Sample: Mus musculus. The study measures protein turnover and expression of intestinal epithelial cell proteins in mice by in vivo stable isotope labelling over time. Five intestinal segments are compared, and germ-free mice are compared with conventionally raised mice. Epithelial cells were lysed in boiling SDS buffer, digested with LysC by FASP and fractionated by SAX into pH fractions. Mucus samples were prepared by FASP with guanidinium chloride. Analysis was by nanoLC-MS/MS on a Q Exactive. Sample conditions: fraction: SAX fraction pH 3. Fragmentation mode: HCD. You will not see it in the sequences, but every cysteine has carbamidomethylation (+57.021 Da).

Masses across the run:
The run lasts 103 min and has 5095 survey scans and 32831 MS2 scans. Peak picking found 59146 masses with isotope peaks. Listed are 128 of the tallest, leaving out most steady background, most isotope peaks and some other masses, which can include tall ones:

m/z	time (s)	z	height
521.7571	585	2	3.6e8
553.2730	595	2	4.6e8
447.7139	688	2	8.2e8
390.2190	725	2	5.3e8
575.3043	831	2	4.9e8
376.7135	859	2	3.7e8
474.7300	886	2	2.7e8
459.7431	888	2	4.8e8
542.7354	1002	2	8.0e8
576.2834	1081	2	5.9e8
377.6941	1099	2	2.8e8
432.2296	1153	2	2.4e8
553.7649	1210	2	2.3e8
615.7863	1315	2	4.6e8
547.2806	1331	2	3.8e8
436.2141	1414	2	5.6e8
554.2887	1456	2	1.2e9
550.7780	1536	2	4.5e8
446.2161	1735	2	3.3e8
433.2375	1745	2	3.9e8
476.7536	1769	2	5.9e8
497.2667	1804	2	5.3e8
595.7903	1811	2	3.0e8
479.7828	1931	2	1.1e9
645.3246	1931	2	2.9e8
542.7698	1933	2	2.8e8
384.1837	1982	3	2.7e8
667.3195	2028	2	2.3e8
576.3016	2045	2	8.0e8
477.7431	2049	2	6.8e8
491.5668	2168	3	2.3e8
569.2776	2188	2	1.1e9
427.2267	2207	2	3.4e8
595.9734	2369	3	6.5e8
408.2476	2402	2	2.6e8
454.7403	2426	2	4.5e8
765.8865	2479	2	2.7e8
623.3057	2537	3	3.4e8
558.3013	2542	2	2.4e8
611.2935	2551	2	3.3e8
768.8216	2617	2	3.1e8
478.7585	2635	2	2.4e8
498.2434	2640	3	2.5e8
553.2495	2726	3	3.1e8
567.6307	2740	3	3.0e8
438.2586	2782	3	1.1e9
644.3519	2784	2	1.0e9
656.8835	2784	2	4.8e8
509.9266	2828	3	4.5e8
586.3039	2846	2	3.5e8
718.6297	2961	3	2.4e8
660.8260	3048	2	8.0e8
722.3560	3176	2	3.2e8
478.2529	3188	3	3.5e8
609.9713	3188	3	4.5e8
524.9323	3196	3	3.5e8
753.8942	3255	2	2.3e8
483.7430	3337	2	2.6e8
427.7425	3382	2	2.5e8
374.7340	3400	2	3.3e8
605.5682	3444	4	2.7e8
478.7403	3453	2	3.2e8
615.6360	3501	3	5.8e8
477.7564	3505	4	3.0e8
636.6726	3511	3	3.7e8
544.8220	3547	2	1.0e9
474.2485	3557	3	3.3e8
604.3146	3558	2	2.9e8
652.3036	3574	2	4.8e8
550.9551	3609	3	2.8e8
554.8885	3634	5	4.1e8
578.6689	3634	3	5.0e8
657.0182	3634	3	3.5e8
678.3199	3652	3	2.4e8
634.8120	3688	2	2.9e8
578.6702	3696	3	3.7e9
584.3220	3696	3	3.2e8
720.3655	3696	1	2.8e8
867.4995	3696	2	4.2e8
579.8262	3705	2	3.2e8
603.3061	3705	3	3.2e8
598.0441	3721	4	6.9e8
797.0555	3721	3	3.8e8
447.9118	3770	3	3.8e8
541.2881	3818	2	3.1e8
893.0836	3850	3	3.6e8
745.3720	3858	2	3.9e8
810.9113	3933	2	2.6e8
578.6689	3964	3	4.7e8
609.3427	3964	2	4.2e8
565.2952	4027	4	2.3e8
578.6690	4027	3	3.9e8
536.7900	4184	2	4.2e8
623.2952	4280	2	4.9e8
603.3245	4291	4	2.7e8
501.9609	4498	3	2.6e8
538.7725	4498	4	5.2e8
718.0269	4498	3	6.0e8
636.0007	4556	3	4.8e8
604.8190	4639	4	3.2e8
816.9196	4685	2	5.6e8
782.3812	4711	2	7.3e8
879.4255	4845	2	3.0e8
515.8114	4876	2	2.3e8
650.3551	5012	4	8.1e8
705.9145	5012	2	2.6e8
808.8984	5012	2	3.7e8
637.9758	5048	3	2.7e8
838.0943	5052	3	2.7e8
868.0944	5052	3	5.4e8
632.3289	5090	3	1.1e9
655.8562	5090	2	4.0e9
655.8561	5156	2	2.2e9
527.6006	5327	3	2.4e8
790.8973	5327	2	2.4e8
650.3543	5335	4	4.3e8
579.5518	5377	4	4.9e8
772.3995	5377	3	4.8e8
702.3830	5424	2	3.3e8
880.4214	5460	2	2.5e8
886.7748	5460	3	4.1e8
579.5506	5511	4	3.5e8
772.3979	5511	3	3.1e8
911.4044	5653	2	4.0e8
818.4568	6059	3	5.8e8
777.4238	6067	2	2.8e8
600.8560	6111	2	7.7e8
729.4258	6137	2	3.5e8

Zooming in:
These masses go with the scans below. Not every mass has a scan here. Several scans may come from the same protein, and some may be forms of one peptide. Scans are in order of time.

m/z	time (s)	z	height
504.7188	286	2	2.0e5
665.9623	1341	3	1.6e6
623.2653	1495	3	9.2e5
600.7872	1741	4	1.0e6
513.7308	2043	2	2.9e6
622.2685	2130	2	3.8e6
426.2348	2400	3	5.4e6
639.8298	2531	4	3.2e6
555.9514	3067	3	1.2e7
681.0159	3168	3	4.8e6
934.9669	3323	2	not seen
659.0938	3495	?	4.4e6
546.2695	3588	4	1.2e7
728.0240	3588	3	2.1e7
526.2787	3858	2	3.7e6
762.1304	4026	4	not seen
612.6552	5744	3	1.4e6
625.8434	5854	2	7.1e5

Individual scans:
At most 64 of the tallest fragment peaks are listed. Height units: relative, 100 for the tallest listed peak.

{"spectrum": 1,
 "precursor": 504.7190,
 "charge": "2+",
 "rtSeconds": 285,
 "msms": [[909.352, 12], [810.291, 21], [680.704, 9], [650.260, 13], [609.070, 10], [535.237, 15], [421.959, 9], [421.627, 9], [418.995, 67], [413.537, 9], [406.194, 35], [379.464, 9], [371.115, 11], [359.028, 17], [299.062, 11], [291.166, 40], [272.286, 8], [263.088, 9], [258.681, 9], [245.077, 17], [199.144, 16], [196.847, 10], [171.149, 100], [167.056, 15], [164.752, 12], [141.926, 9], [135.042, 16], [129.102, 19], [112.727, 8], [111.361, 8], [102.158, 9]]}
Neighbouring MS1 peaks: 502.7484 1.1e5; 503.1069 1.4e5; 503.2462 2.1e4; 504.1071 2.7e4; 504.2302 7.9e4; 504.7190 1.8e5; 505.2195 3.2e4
Peak labels:
171.149,a2
291.166,y3
406.194,y4
810.291,y7
129.102,y1-H2O
245.077,int DE
199.144,b2
535.237,y5
650.260,y6
909.352,y8
First choice: VVCDEN[Deamidated]GSK
Match confidence: very high, 99%

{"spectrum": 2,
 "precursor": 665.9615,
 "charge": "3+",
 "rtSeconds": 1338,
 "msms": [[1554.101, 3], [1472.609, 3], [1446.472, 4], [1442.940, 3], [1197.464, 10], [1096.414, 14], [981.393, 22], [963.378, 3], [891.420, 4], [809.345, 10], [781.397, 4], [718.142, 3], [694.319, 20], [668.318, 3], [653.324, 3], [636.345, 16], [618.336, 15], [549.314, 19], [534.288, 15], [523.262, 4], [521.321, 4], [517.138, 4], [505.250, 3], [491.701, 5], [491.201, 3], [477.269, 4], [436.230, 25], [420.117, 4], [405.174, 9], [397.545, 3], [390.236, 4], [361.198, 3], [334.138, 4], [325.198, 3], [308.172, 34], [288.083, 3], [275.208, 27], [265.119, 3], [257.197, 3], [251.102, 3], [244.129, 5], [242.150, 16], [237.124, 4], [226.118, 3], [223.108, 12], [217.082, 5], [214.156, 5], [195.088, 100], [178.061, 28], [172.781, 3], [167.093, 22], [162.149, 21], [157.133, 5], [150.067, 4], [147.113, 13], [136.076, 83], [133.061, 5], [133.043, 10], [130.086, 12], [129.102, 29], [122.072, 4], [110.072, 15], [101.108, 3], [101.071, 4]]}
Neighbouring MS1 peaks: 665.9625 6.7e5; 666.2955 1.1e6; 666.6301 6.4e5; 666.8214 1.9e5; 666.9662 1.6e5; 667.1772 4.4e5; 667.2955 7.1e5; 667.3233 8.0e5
Peak labels:
195.088,b2
136.076,immonium Y
308.172,b3
129.102,y1-H2O
275.208,y2
436.230,b4
167.093,a2
981.393,y9
694.319,y6
549.314,b5
242.150,int IQ
636.345,b6
618.336,b6-H2O
534.288,y5
110.072,immonium H
1096.414,y10
147.113,y1
223.108,int SY-CO
130.086,y1-NH3
809.345,y7
1197.464,y11
133.043,immonium C(cam)
405.174,y7++
244.129,int DK
214.156,int IQ-CO
217.082,int TD
477.269,y4
420.117,int DCGS
781.397,b7-H2O
521.321,a5
237.124,int YT-CO
101.071,immonium Q
390.236,y3
251.102,int SY
257.197,y2-H2O
288.083,int DGD
101.108,immonium K
963.378,y9-H2O
491.201,y9++
265.119,int YT
First choice: GHIQLSYTDGDDCGSDKK
Match confidence: very high, 99%

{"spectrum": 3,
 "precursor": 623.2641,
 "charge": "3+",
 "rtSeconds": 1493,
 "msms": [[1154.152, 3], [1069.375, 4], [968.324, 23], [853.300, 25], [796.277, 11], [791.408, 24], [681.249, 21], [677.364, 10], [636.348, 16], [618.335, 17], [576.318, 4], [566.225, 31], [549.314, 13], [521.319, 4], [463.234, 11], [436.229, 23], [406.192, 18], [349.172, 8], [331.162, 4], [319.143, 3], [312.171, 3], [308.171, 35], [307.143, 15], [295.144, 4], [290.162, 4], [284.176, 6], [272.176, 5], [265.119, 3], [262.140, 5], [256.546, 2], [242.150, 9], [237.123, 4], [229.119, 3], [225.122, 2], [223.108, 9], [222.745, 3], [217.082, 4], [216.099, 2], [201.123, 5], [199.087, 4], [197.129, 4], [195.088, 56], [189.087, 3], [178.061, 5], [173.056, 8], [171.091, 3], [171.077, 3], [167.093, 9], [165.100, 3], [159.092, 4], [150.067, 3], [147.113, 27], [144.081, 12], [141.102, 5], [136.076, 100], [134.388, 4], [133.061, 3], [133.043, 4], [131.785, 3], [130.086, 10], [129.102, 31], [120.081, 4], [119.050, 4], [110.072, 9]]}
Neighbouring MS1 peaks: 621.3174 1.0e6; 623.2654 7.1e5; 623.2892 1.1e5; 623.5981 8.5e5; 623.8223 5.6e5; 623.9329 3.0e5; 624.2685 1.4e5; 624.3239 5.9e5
Against scan 2, this peptide measures about 128.09 Da lighter. The peaks in common include scan 2's b2, b3, b4, b5, b6 and y1. Shifted by that mass: scan 2's y3 to 262.140 (y2 here), y4 to 349.172 (y3 here), y5 to 406.192 (y4 here), y6 to 566.225 (y5 here), y7 to 681.249 (y6 here).
Peak labels:
136.076,immonium Y
195.088,b2
308.171,b3
566.225,y5
129.102,y1-H2O
147.113,y1
853.300,y8
436.229,b4
968.324,y9
681.249,y6
406.192,y4
618.335,b6-H2O
636.348,b6
549.314,b5
796.277,y7
130.086,y1-NH3
110.072,immonium H
167.093,a2
242.150,int IQ
173.056,int DG
349.172,y3
201.123,int LS
262.140,y2
133.043,immonium C(cam)
521.319,a5
217.082,int TD
1069.375,y10
290.162,b3-H2O
237.123,int YT-CO
331.162,y3-H2O
189.087,int TD-CO
265.119,int YT
First choice: GHIQLSYTDGDDCGSDK
Match confidence: very high, 99%

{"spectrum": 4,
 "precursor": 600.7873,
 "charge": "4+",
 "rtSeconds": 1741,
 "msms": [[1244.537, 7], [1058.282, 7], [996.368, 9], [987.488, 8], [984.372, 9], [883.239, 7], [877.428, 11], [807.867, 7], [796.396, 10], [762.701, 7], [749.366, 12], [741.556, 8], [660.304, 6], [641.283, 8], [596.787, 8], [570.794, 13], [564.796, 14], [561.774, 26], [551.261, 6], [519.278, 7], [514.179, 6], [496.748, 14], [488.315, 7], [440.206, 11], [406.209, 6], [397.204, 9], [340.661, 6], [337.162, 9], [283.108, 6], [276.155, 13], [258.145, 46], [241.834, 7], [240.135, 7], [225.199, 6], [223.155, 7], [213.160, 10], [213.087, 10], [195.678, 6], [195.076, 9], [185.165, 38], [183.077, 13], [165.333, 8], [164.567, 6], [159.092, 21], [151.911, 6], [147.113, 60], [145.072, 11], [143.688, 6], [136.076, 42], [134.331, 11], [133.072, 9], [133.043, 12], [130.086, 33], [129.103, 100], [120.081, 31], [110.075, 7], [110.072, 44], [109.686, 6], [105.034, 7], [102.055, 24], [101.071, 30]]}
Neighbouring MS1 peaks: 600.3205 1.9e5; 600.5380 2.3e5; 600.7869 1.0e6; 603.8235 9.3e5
Peak labels:
129.103,y1-H2O
147.113,y1
258.145,y2-H2O
110.072,immonium H
130.086,y1-NH3
101.071,immonium Q
102.055,immonium E
496.748,b8++
276.155,y2
183.077,b2-NH3
133.043,immonium C(cam)
749.366,y6
440.206,b7++
877.428,y7
337.162,b3
641.283,b10++
519.278,y4
First choice: AQHEREQLECQLQTEKDEK at M+1
Match confidence: very high, 99%

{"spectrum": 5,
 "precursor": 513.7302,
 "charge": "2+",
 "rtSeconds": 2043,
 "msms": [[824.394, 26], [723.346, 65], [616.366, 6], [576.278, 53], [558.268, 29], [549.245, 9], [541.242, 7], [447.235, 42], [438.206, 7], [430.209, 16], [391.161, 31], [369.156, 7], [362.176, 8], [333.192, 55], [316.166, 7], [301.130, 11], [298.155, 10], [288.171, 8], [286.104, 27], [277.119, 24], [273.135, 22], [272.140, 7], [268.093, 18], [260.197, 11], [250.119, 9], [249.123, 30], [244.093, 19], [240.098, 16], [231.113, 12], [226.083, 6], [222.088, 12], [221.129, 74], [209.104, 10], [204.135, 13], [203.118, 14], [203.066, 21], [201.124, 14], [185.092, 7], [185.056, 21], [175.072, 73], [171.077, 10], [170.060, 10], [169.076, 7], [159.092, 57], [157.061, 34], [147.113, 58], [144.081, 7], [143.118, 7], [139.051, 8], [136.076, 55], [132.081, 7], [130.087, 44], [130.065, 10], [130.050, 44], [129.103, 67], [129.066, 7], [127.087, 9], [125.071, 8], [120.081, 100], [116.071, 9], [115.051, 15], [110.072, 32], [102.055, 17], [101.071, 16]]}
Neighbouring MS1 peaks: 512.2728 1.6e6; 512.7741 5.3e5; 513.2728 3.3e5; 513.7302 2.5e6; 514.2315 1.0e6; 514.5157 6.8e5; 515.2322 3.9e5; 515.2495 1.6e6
Peak labels:
120.081,immonium F
221.129,int TF-CO
175.072,a2
129.103,y1-H2O
723.346,y5
147.113,y1
159.092,immonium W
333.192,y2
576.278,y4
130.087,y1-NH3
447.235,y3
391.161,int FEN
249.123,int TF
558.268,y4-H2O
286.104,b3-H2O
824.394,y6
277.119,int FE
273.135,int NW-CO
203.066,b2
185.056,b2-H2O
244.093,int EN
102.055,immonium E
430.209,y3-NH3
231.113,int TF-H2O
301.130,int NW
362.176,y5++
316.166,y2-NH3
226.083,int EN-H2O
First choice: DSTFENWK
Match confidence: very high, 99%

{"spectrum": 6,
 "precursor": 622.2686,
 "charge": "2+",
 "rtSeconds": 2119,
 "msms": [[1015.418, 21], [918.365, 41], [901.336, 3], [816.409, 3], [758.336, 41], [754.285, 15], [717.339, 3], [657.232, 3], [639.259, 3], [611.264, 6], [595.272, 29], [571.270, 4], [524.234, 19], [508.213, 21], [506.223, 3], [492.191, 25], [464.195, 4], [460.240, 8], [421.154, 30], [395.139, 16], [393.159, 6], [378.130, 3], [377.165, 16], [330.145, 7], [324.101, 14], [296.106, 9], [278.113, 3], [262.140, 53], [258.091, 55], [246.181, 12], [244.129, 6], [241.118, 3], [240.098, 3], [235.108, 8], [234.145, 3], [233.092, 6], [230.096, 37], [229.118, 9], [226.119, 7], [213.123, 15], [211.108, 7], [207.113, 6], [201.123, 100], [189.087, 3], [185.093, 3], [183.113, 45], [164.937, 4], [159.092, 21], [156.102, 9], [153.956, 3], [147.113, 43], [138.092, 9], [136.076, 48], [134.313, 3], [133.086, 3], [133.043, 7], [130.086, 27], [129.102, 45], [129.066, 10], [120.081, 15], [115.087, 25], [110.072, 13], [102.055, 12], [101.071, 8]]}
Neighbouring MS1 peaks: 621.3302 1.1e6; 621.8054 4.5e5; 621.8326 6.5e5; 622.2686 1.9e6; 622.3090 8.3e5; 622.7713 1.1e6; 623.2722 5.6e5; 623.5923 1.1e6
Peak labels:
201.123,a2
258.091,int PC
262.140,y2
136.076,immonium Y
129.102,y1-H2O
147.113,y1
918.365,y7
758.336,y6
230.096,int PC-CO
421.154,int PCY
595.272,y5
130.086,y1-NH3
492.191,int PCYA
508.213,y8++
1015.418,y8
524.234,y4
395.139,int CYA
377.165,y3
120.081,immonium F
754.285,int PCYAFD
324.101,int CY
102.055,a1
229.118,b2
296.106,int CY-CO
235.108,int YA
133.043,immonium C(cam)
211.108,b2-H2O
207.113,int YA-CO
244.129,y2-H2O
506.223,y4-H2O
639.259,int PCYAF
901.336,y7-NH3
378.130,int FDD
First choice: EVPCYAFDDK
Match confidence: very high, 99%

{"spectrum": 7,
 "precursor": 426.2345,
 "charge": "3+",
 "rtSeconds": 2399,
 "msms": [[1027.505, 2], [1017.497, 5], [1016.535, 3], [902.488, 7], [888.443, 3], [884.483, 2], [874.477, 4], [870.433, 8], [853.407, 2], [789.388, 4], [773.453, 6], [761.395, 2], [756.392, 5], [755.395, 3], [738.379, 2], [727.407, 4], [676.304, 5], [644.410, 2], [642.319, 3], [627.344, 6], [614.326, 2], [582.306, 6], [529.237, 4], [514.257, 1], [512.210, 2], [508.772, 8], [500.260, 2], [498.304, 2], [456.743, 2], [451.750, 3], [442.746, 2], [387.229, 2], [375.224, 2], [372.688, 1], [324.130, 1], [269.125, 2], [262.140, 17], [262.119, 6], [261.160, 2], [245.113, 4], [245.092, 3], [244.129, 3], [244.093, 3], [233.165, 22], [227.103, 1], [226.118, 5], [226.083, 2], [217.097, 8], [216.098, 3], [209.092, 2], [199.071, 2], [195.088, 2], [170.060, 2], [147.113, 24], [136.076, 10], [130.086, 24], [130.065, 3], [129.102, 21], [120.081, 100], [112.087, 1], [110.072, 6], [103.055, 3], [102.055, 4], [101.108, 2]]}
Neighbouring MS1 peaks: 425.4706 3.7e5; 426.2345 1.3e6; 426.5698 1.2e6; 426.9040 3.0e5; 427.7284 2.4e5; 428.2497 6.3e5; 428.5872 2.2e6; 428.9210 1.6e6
Peak labels:
120.081,immonium F
130.086,y1-NH3
147.113,y1
233.165,a2
129.102,y1-H2O
262.140,y2
508.772,y8++
582.306,y9++
262.119,int FN
773.453,y6
529.237,int NEER
102.055,immonium E
245.113,y2-NH3
789.388,b6
216.098,int NE-CO
1016.535,y8
244.093,int NE
451.750,y7++
244.129,y2-H2O
884.483,y7-H2O
644.410,y5
261.160,b2
498.304,int RLID
387.229,y6++
500.260,y8-NH3++
375.224,y3
761.395,a6
101.108,immonium K
226.083,int NE-H2O
442.746,y7-H2O++
112.087,immonium R-NH3
First choice: LFNEERLIDK
Match confidence: very high, 99%

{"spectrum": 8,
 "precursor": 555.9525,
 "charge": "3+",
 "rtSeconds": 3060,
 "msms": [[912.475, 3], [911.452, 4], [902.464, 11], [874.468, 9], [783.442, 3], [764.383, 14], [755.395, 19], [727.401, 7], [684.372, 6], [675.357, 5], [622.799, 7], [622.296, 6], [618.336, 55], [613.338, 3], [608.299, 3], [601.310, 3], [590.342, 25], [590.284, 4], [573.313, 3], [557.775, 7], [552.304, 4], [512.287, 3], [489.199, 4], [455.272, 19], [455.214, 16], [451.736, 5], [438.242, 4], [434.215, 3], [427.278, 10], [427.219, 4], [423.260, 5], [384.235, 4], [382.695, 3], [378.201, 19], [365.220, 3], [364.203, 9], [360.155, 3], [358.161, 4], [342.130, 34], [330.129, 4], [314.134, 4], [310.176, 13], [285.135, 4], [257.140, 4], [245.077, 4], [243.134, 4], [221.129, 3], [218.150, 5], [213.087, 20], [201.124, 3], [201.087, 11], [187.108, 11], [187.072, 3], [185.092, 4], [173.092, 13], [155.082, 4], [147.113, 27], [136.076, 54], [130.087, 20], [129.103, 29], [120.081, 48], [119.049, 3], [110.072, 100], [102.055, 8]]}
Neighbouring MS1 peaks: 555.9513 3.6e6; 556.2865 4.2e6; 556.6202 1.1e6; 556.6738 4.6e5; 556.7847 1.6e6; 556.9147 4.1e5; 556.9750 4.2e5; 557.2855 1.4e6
Peak labels:
110.072,immonium H
618.336,b5
136.076,immonium Y
120.081,immonium F
342.130,int PDE
129.103,y1-H2O
147.113,y1
590.342,a5
213.087,int PD
130.087,y1-NH3
378.201,b6++
755.395,b6
455.272,b4
455.214,int PDEL
764.383,y6
310.176,y2
902.464,b7
427.278,a4
874.468,a7
102.055,immonium E
727.401,a6
622.799,b10++ isotope
557.775,b9++
622.296,b10++
451.736,b7++
423.260,y3
358.161,int DEL
185.092,int PD-CO
384.235,b3
552.304,y4
285.135,int HF
245.077,int DE
243.134,int EL
911.452,y7
438.242,b4-NH3
257.140,int HF-CO
489.199,int FPDE
601.310,b5-NH3
382.695,y6++
360.155,int FPD
First choice: RINAYHFPDELYK
Match confidence: very high, 99%
Probably co-isolated: AEEVATFFAK, charge 2, m/z 556.79; its peaks: b2 201.087, y2 218.150, b3 330.129, y3 365.220, y4 512.287, y5 613.338, y6 684.372, y7 783.442

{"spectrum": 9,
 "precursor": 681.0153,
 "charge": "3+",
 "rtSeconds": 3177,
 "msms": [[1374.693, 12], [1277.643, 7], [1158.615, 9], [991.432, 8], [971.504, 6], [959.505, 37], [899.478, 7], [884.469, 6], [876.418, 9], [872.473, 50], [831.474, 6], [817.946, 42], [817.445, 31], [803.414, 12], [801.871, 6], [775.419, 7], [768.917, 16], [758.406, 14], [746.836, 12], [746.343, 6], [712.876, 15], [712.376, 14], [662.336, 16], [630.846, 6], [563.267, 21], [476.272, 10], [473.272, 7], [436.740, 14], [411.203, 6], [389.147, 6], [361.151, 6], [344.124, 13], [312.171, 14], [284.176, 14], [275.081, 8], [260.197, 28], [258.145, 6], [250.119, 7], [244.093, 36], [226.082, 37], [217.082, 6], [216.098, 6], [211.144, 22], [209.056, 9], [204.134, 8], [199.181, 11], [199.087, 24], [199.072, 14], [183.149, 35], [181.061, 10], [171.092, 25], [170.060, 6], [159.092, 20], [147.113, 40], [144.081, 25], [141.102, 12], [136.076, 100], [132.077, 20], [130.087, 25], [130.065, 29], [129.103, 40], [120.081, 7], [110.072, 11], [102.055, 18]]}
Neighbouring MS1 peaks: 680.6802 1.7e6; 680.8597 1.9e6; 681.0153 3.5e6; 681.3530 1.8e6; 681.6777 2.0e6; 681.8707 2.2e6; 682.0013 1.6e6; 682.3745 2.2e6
Peak labels:
136.076,immonium Y
817.946,y14++ isotope
147.113,y1
129.103,y1-H2O
226.082,b2-H2O
244.093,b2
817.445,y14++
260.197,y2
130.087,y1-NH3
102.055,a1
768.917,y13++
712.876,y12++ isotope
712.376,y12++
803.414,y7
476.272,y4
876.418,b7-NH3
216.098,a2
389.147,b3-H2O
630.846,y11++
First choice: ENYPLYIRSTPTESELK at M+1
Match confidence: very high, 99%

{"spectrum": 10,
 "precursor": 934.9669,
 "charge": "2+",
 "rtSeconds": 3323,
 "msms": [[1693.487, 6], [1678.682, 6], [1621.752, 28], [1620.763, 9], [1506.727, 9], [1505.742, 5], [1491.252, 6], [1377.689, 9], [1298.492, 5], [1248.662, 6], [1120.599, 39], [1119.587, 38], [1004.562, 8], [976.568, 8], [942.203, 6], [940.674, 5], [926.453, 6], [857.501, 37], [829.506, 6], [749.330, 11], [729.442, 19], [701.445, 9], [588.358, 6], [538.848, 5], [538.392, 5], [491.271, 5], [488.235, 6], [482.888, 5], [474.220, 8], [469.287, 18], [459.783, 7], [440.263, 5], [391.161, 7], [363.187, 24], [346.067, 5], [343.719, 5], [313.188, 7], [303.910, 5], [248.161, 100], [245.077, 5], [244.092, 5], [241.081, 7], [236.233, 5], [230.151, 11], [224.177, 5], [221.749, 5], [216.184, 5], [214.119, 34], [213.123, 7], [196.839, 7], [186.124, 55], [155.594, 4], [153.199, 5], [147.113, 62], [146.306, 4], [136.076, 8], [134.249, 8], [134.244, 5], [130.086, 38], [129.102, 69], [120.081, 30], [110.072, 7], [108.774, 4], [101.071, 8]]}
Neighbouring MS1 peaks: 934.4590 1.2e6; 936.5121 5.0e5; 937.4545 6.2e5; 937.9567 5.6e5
Peak labels:
248.161,y2
129.102,y1-H2O
147.113,y1
186.124,a2
1120.599,b9 isotope
1119.587,b9
130.086,y1-NH3
857.501,b7
214.119,b2
120.081,immonium F
363.187,y3
729.442,b6
469.287,b4
749.330,y6
230.151,y2-H2O
1620.763,b13
701.445,a6
976.568,a8
474.220,y4-H2O
101.071,immonium Q
1004.562,b8
391.161,int QFD
313.188,b3
829.506,a7
1505.742,b12
244.092,int DQ
245.077,int ED
First choice: NVVRFIQFDQEEDTK at M+1
Match confidence: very high, 99%

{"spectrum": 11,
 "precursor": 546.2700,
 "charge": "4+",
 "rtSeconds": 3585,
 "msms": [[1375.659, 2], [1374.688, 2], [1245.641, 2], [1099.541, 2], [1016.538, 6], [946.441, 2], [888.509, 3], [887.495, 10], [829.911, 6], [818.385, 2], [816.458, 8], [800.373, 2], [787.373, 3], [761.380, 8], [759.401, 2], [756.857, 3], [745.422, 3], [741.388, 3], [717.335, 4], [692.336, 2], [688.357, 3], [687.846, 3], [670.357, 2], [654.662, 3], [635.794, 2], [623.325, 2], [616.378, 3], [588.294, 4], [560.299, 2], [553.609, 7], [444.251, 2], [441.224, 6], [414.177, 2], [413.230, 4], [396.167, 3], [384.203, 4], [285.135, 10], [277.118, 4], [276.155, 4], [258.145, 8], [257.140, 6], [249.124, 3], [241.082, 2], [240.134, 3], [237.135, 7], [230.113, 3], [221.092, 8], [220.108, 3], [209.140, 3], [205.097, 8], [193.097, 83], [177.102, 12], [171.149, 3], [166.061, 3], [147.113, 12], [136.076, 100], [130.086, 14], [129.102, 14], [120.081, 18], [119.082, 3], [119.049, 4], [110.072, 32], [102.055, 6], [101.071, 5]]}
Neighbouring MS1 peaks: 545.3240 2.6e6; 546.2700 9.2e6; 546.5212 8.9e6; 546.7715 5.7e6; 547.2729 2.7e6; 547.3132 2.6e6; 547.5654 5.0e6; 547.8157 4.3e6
Peak labels:
136.076,immonium Y
193.097,a2
110.072,immonium H
120.081,immonium F
129.102,y1-H2O
130.086,y1-NH3
147.113,y1
177.102,int GF-CO
887.495,y8
285.135,int HF
816.458,y7
205.097,int GF
761.380,y13++
221.092,b2
258.145,y2-H2O
237.135,int VH
553.609,y14+++
1016.538,y9
441.224,int GFVH
829.911,y14++
257.140,int HF-CO
102.055,immonium E
101.071,immonium Q
384.203,int FVH
276.155,y2
277.118,int FE
654.662,y17+++
745.422,y6
230.113,int TQ
249.124,int FE-CO
687.846,y12++
396.167,int HFE-H2O
209.140,int VH-CO
616.378,y5
623.325,y11++
444.251,y8++
1245.641,y11
414.177,int HFE
1374.688,y12
First choice: GYGFVHFETQEAAERAIEK
Match confidence: very high, 99%

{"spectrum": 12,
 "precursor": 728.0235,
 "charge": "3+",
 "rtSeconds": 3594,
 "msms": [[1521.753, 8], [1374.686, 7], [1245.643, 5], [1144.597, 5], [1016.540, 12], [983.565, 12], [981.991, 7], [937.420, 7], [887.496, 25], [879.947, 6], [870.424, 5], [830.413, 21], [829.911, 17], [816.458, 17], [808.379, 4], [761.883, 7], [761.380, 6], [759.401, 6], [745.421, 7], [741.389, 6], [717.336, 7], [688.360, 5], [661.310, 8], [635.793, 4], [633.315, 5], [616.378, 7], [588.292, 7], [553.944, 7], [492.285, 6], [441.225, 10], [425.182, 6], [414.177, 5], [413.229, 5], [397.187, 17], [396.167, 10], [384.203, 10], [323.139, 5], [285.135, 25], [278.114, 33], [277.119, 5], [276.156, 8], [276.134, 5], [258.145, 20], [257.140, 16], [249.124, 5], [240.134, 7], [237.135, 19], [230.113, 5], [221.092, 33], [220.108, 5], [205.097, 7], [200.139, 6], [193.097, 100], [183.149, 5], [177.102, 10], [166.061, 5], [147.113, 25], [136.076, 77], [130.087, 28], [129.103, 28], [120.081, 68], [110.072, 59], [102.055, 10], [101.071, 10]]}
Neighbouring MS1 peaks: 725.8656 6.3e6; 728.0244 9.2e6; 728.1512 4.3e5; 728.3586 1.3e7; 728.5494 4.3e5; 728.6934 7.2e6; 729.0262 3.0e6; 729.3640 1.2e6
The same neutral mass as scan 11, at another charge and at about the same time. Recurring here: scan 11's y6, y7, y8, y9, y11, y12, y13++ and y14++.
Peak labels:
193.097,a2
136.076,immonium Y
120.081,immonium F
110.072,immonium H
278.114,b3
221.092,b2
130.087,y1-NH3
129.103,y1-H2O
147.113,y1
285.135,int HF
887.496,y8
830.413,y14++ isotope
258.145,y2-H2O
237.135,int VH
816.458,y7
397.187,a4
829.911,y14++
257.140,int HF-CO
1016.540,y9
441.225,int GFVH
102.055,immonium E
101.071,immonium Q
177.102,int GF-CO
396.167,int HFE-H2O
384.203,int FVH
276.156,y2
1521.753,y13
661.310,b6
1374.686,y12
937.420,b8
745.421,y6
761.883,y13++ isotope
616.378,y5
205.097,int GF
425.182,b4
761.380,y13++
414.177,int HFE
277.119,int FE
1245.643,y11
230.113,int TQ
633.315,a6
249.124,int FE-CO
1144.597,y10
808.379,b7
First choice: GYGFVHFETQEAAERAIEK
Match confidence: very high, 99%

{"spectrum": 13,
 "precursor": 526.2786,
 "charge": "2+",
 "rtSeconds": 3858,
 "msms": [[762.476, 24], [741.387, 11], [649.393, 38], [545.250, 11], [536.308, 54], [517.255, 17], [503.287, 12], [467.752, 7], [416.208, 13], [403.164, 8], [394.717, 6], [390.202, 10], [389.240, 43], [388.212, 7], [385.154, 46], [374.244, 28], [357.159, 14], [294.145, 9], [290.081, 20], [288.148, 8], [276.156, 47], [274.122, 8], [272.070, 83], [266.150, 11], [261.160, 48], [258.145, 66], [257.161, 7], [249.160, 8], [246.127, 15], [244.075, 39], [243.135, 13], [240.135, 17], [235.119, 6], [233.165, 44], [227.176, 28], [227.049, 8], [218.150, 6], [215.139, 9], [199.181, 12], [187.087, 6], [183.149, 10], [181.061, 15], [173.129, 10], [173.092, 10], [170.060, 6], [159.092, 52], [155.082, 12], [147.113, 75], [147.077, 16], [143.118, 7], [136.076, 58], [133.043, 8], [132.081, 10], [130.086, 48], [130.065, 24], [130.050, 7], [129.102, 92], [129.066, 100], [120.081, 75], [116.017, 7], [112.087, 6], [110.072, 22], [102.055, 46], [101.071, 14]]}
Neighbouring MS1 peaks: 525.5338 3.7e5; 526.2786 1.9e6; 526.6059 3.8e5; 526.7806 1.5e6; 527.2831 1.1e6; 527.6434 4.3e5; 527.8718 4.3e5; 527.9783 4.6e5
Peak labels:
129.102,y1-H2O
272.070,b2-H2O
120.081,immonium F
147.113,y1
258.145,y2-H2O
536.308,y4
261.160,int LF
130.086,y1-NH3
276.156,y2
385.154,b3-H2O
102.055,a1
233.165,int LF-CO
389.240,y3
649.393,y5
374.244,int LLF
227.176,int LL
762.476,y6
290.081,b2
246.127,int CL-CO
243.135,int LE
199.181,int LL-CO
503.287,int LFLE
390.202,int FLE
215.139,int LE-CO
133.043,immonium C(cam)
274.122,int CL
403.164,b3
First choice: ECLLFLEK
Match confidence: very high, 99%

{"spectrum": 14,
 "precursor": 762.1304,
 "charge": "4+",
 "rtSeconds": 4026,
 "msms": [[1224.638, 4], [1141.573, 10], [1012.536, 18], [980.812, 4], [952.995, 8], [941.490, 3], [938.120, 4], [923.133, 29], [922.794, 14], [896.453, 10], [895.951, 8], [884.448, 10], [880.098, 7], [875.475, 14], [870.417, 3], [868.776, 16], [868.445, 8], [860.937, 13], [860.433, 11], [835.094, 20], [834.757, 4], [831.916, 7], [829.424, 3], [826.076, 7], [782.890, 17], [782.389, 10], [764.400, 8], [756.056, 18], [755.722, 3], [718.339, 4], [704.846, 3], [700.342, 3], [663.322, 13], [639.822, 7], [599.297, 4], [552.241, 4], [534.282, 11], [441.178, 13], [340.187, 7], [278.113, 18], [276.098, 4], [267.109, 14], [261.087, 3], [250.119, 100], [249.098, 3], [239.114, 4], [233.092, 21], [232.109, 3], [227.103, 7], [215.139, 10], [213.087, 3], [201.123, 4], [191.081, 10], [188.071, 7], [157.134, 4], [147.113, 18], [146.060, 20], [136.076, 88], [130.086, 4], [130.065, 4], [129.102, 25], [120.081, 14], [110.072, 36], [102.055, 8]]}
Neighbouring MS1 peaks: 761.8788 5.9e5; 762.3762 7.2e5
Peak labels:
250.119,a2
136.076,immonium Y
110.072,immonium H
923.133,y24+++ isotope
129.102,y1-H2O
835.094,y22+++ isotope
1012.536,y8
278.113,b2
147.113,y1
782.890,y13++ isotope
868.776,y23+++ isotope
922.794,y24+++
267.109,int EH
875.475,y7
441.178,b3
860.937,y15++ isotope
663.322,y5
860.433,y15++
534.282,y4
782.389,y13++
896.453,y16++ isotope
1141.573,y9
868.445,y23+++
895.951,y16++
102.055,immonium E
831.916,y14++
639.822,y10++
130.086,y1-NH3
834.757,y22+++
599.297,int PDRMV
239.114,int EH-CO
261.087,b2-NH3
249.098,int EH-H2O
213.087,int PD
First choice: NYYTPDRMVLAGVGVEHEHLVECARK at M+2
Match confidence: very high, 99%

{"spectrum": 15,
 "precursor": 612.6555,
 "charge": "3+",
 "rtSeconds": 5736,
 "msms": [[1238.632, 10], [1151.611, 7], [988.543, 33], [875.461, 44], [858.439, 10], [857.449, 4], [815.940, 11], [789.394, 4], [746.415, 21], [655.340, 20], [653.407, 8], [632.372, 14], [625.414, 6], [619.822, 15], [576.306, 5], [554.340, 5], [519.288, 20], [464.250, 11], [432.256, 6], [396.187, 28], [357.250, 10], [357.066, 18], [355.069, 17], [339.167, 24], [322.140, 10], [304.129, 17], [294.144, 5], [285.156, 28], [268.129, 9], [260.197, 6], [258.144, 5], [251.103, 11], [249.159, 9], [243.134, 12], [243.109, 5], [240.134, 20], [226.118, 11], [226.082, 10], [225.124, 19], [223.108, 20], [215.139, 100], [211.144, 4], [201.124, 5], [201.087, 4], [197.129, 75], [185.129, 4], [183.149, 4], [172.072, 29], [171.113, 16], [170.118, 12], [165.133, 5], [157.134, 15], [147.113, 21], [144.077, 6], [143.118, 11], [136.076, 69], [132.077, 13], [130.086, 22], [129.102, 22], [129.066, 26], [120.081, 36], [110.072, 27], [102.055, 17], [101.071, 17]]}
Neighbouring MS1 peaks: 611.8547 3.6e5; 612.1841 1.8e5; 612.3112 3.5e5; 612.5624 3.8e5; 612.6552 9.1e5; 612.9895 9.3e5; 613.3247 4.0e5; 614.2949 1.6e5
Peak labels:
215.139,a2
136.076,immonium Y
875.461,y7
988.543,y8
172.072,int NG
396.187,b4-H2O
285.156,int ING
339.167,b3-H2O
130.086,y1-NH3
129.102,y1-H2O
147.113,y1
746.415,y6
223.108,int SY-CO
655.340,y11++
519.288,y4
225.124,b2-H2O
304.129,int ASY-H2O
102.055,a1
171.113,int GL
157.134,int LA-CO
619.822,y10++
632.372,y5
243.134,b2
143.118,int GL-CO
251.103,int SY
1238.632,y10
858.439,y7-NH3
322.140,int ASY
1151.611,y9
432.256,y3
144.077,int NG-CO
201.124,int LS
258.144,y2-H2O
576.306,y9++
185.129,int LA
857.449,y7-H2O
First choice: EINGLASYLENLSREK
Match confidence: very high, 99%

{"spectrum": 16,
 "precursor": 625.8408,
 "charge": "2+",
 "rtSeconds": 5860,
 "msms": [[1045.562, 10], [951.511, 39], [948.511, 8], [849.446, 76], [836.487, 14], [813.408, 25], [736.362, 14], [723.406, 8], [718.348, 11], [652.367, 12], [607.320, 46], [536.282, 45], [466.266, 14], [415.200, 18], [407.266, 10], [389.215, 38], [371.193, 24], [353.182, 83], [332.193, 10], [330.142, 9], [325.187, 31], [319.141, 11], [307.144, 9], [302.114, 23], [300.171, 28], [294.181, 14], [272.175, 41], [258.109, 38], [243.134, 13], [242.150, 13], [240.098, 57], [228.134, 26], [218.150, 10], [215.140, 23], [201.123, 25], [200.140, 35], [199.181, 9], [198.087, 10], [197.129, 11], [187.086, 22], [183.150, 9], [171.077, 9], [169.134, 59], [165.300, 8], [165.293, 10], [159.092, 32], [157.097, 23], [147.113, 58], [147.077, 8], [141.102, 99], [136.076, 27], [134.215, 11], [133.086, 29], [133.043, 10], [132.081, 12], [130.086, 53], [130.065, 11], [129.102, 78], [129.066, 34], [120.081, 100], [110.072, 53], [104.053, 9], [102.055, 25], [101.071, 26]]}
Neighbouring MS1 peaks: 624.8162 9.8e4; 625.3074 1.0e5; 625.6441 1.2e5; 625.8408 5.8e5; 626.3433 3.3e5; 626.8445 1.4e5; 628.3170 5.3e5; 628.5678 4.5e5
Peak labels:
120.081,immonium F
129.102,y1-H2O
147.113,y1
130.086,y1-NH3
272.175,a2
951.511,y9
159.092,immonium W
300.171,b2
415.200,b3
836.487,y8
294.181,y2
652.367,y6
407.266,y3
723.406,y7
First choice: LWDLASGTLFK
Match confidence: very high, 99%

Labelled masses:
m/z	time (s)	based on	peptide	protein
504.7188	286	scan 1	VVCDEN[Deamidated]GSK	Pabpc1
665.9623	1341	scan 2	GHIQLSYTDGDDCGSDKK	Igf2r
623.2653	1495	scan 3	GHIQLSYTDGDDCGSDK	Igf2r
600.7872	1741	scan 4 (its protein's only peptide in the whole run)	AQHEREQLECQLQTEKDEK at M+1	Tax1bp1 (rests on one peptide)
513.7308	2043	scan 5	DSTFENWK	S2bpcox16
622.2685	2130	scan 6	EVPCYAFDDK	Igf2r
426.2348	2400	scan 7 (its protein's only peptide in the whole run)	LFNEERLIDK	Wdr20 (or a close relative) (rests on one peptide)
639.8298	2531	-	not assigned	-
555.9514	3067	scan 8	RINAYHFPDELYK	Ufsp2
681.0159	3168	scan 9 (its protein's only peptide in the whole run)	ENYPLYIRSTPTESELK at M+1	Trappc2l (rests on one peptide)
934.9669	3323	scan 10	NVVRFIQFDQEEDTK at M+1	Ufsp2
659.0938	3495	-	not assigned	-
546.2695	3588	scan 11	GYGFVHFETQEAAERAIEK	Pabpc1
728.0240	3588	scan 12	GYGFVHFETQEAAERAIEK	Pabpc1
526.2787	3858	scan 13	ECLLFLEK	Sarg
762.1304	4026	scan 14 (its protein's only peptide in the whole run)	NYYTPDRMVLAGVGVEHEHLVECARK at M+2	Pmpca (rests on one peptide)
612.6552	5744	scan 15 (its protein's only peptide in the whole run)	EINGLASYLENLSREK	Tax1bp1 (rests on one peptide)
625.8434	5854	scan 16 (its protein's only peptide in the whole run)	LWDLASGTLFK	Taf5l (rests on one peptide)

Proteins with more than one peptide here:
- Scans 1, 11 and 12: 2 peptides of Polyadenylate-binding protein 1 (Pabpc1, P29341). These scans cover residues 130-157 of its 636 residues.
- Scans 2, 3 and 6: 3 peptides of Cation-independent mannose-6-phosphate receptor (Igf2r, Q07113). These scans cover residues 166-175 and 554-571 of its 2483 residues.
- Scans 4 and 15: 2 peptides of Tax1-binding protein 1 homolog (Tax1bp1, Q3UKC1). These scans cover residues 262-280 and 599-614 of its 814 residues.
- Scans 8 and 10: 2 peptides of Ufm1-specific protease 2 (Ufsp2, Q99K23). These scans cover residues 75-89 and 237-249 of its 461 residues.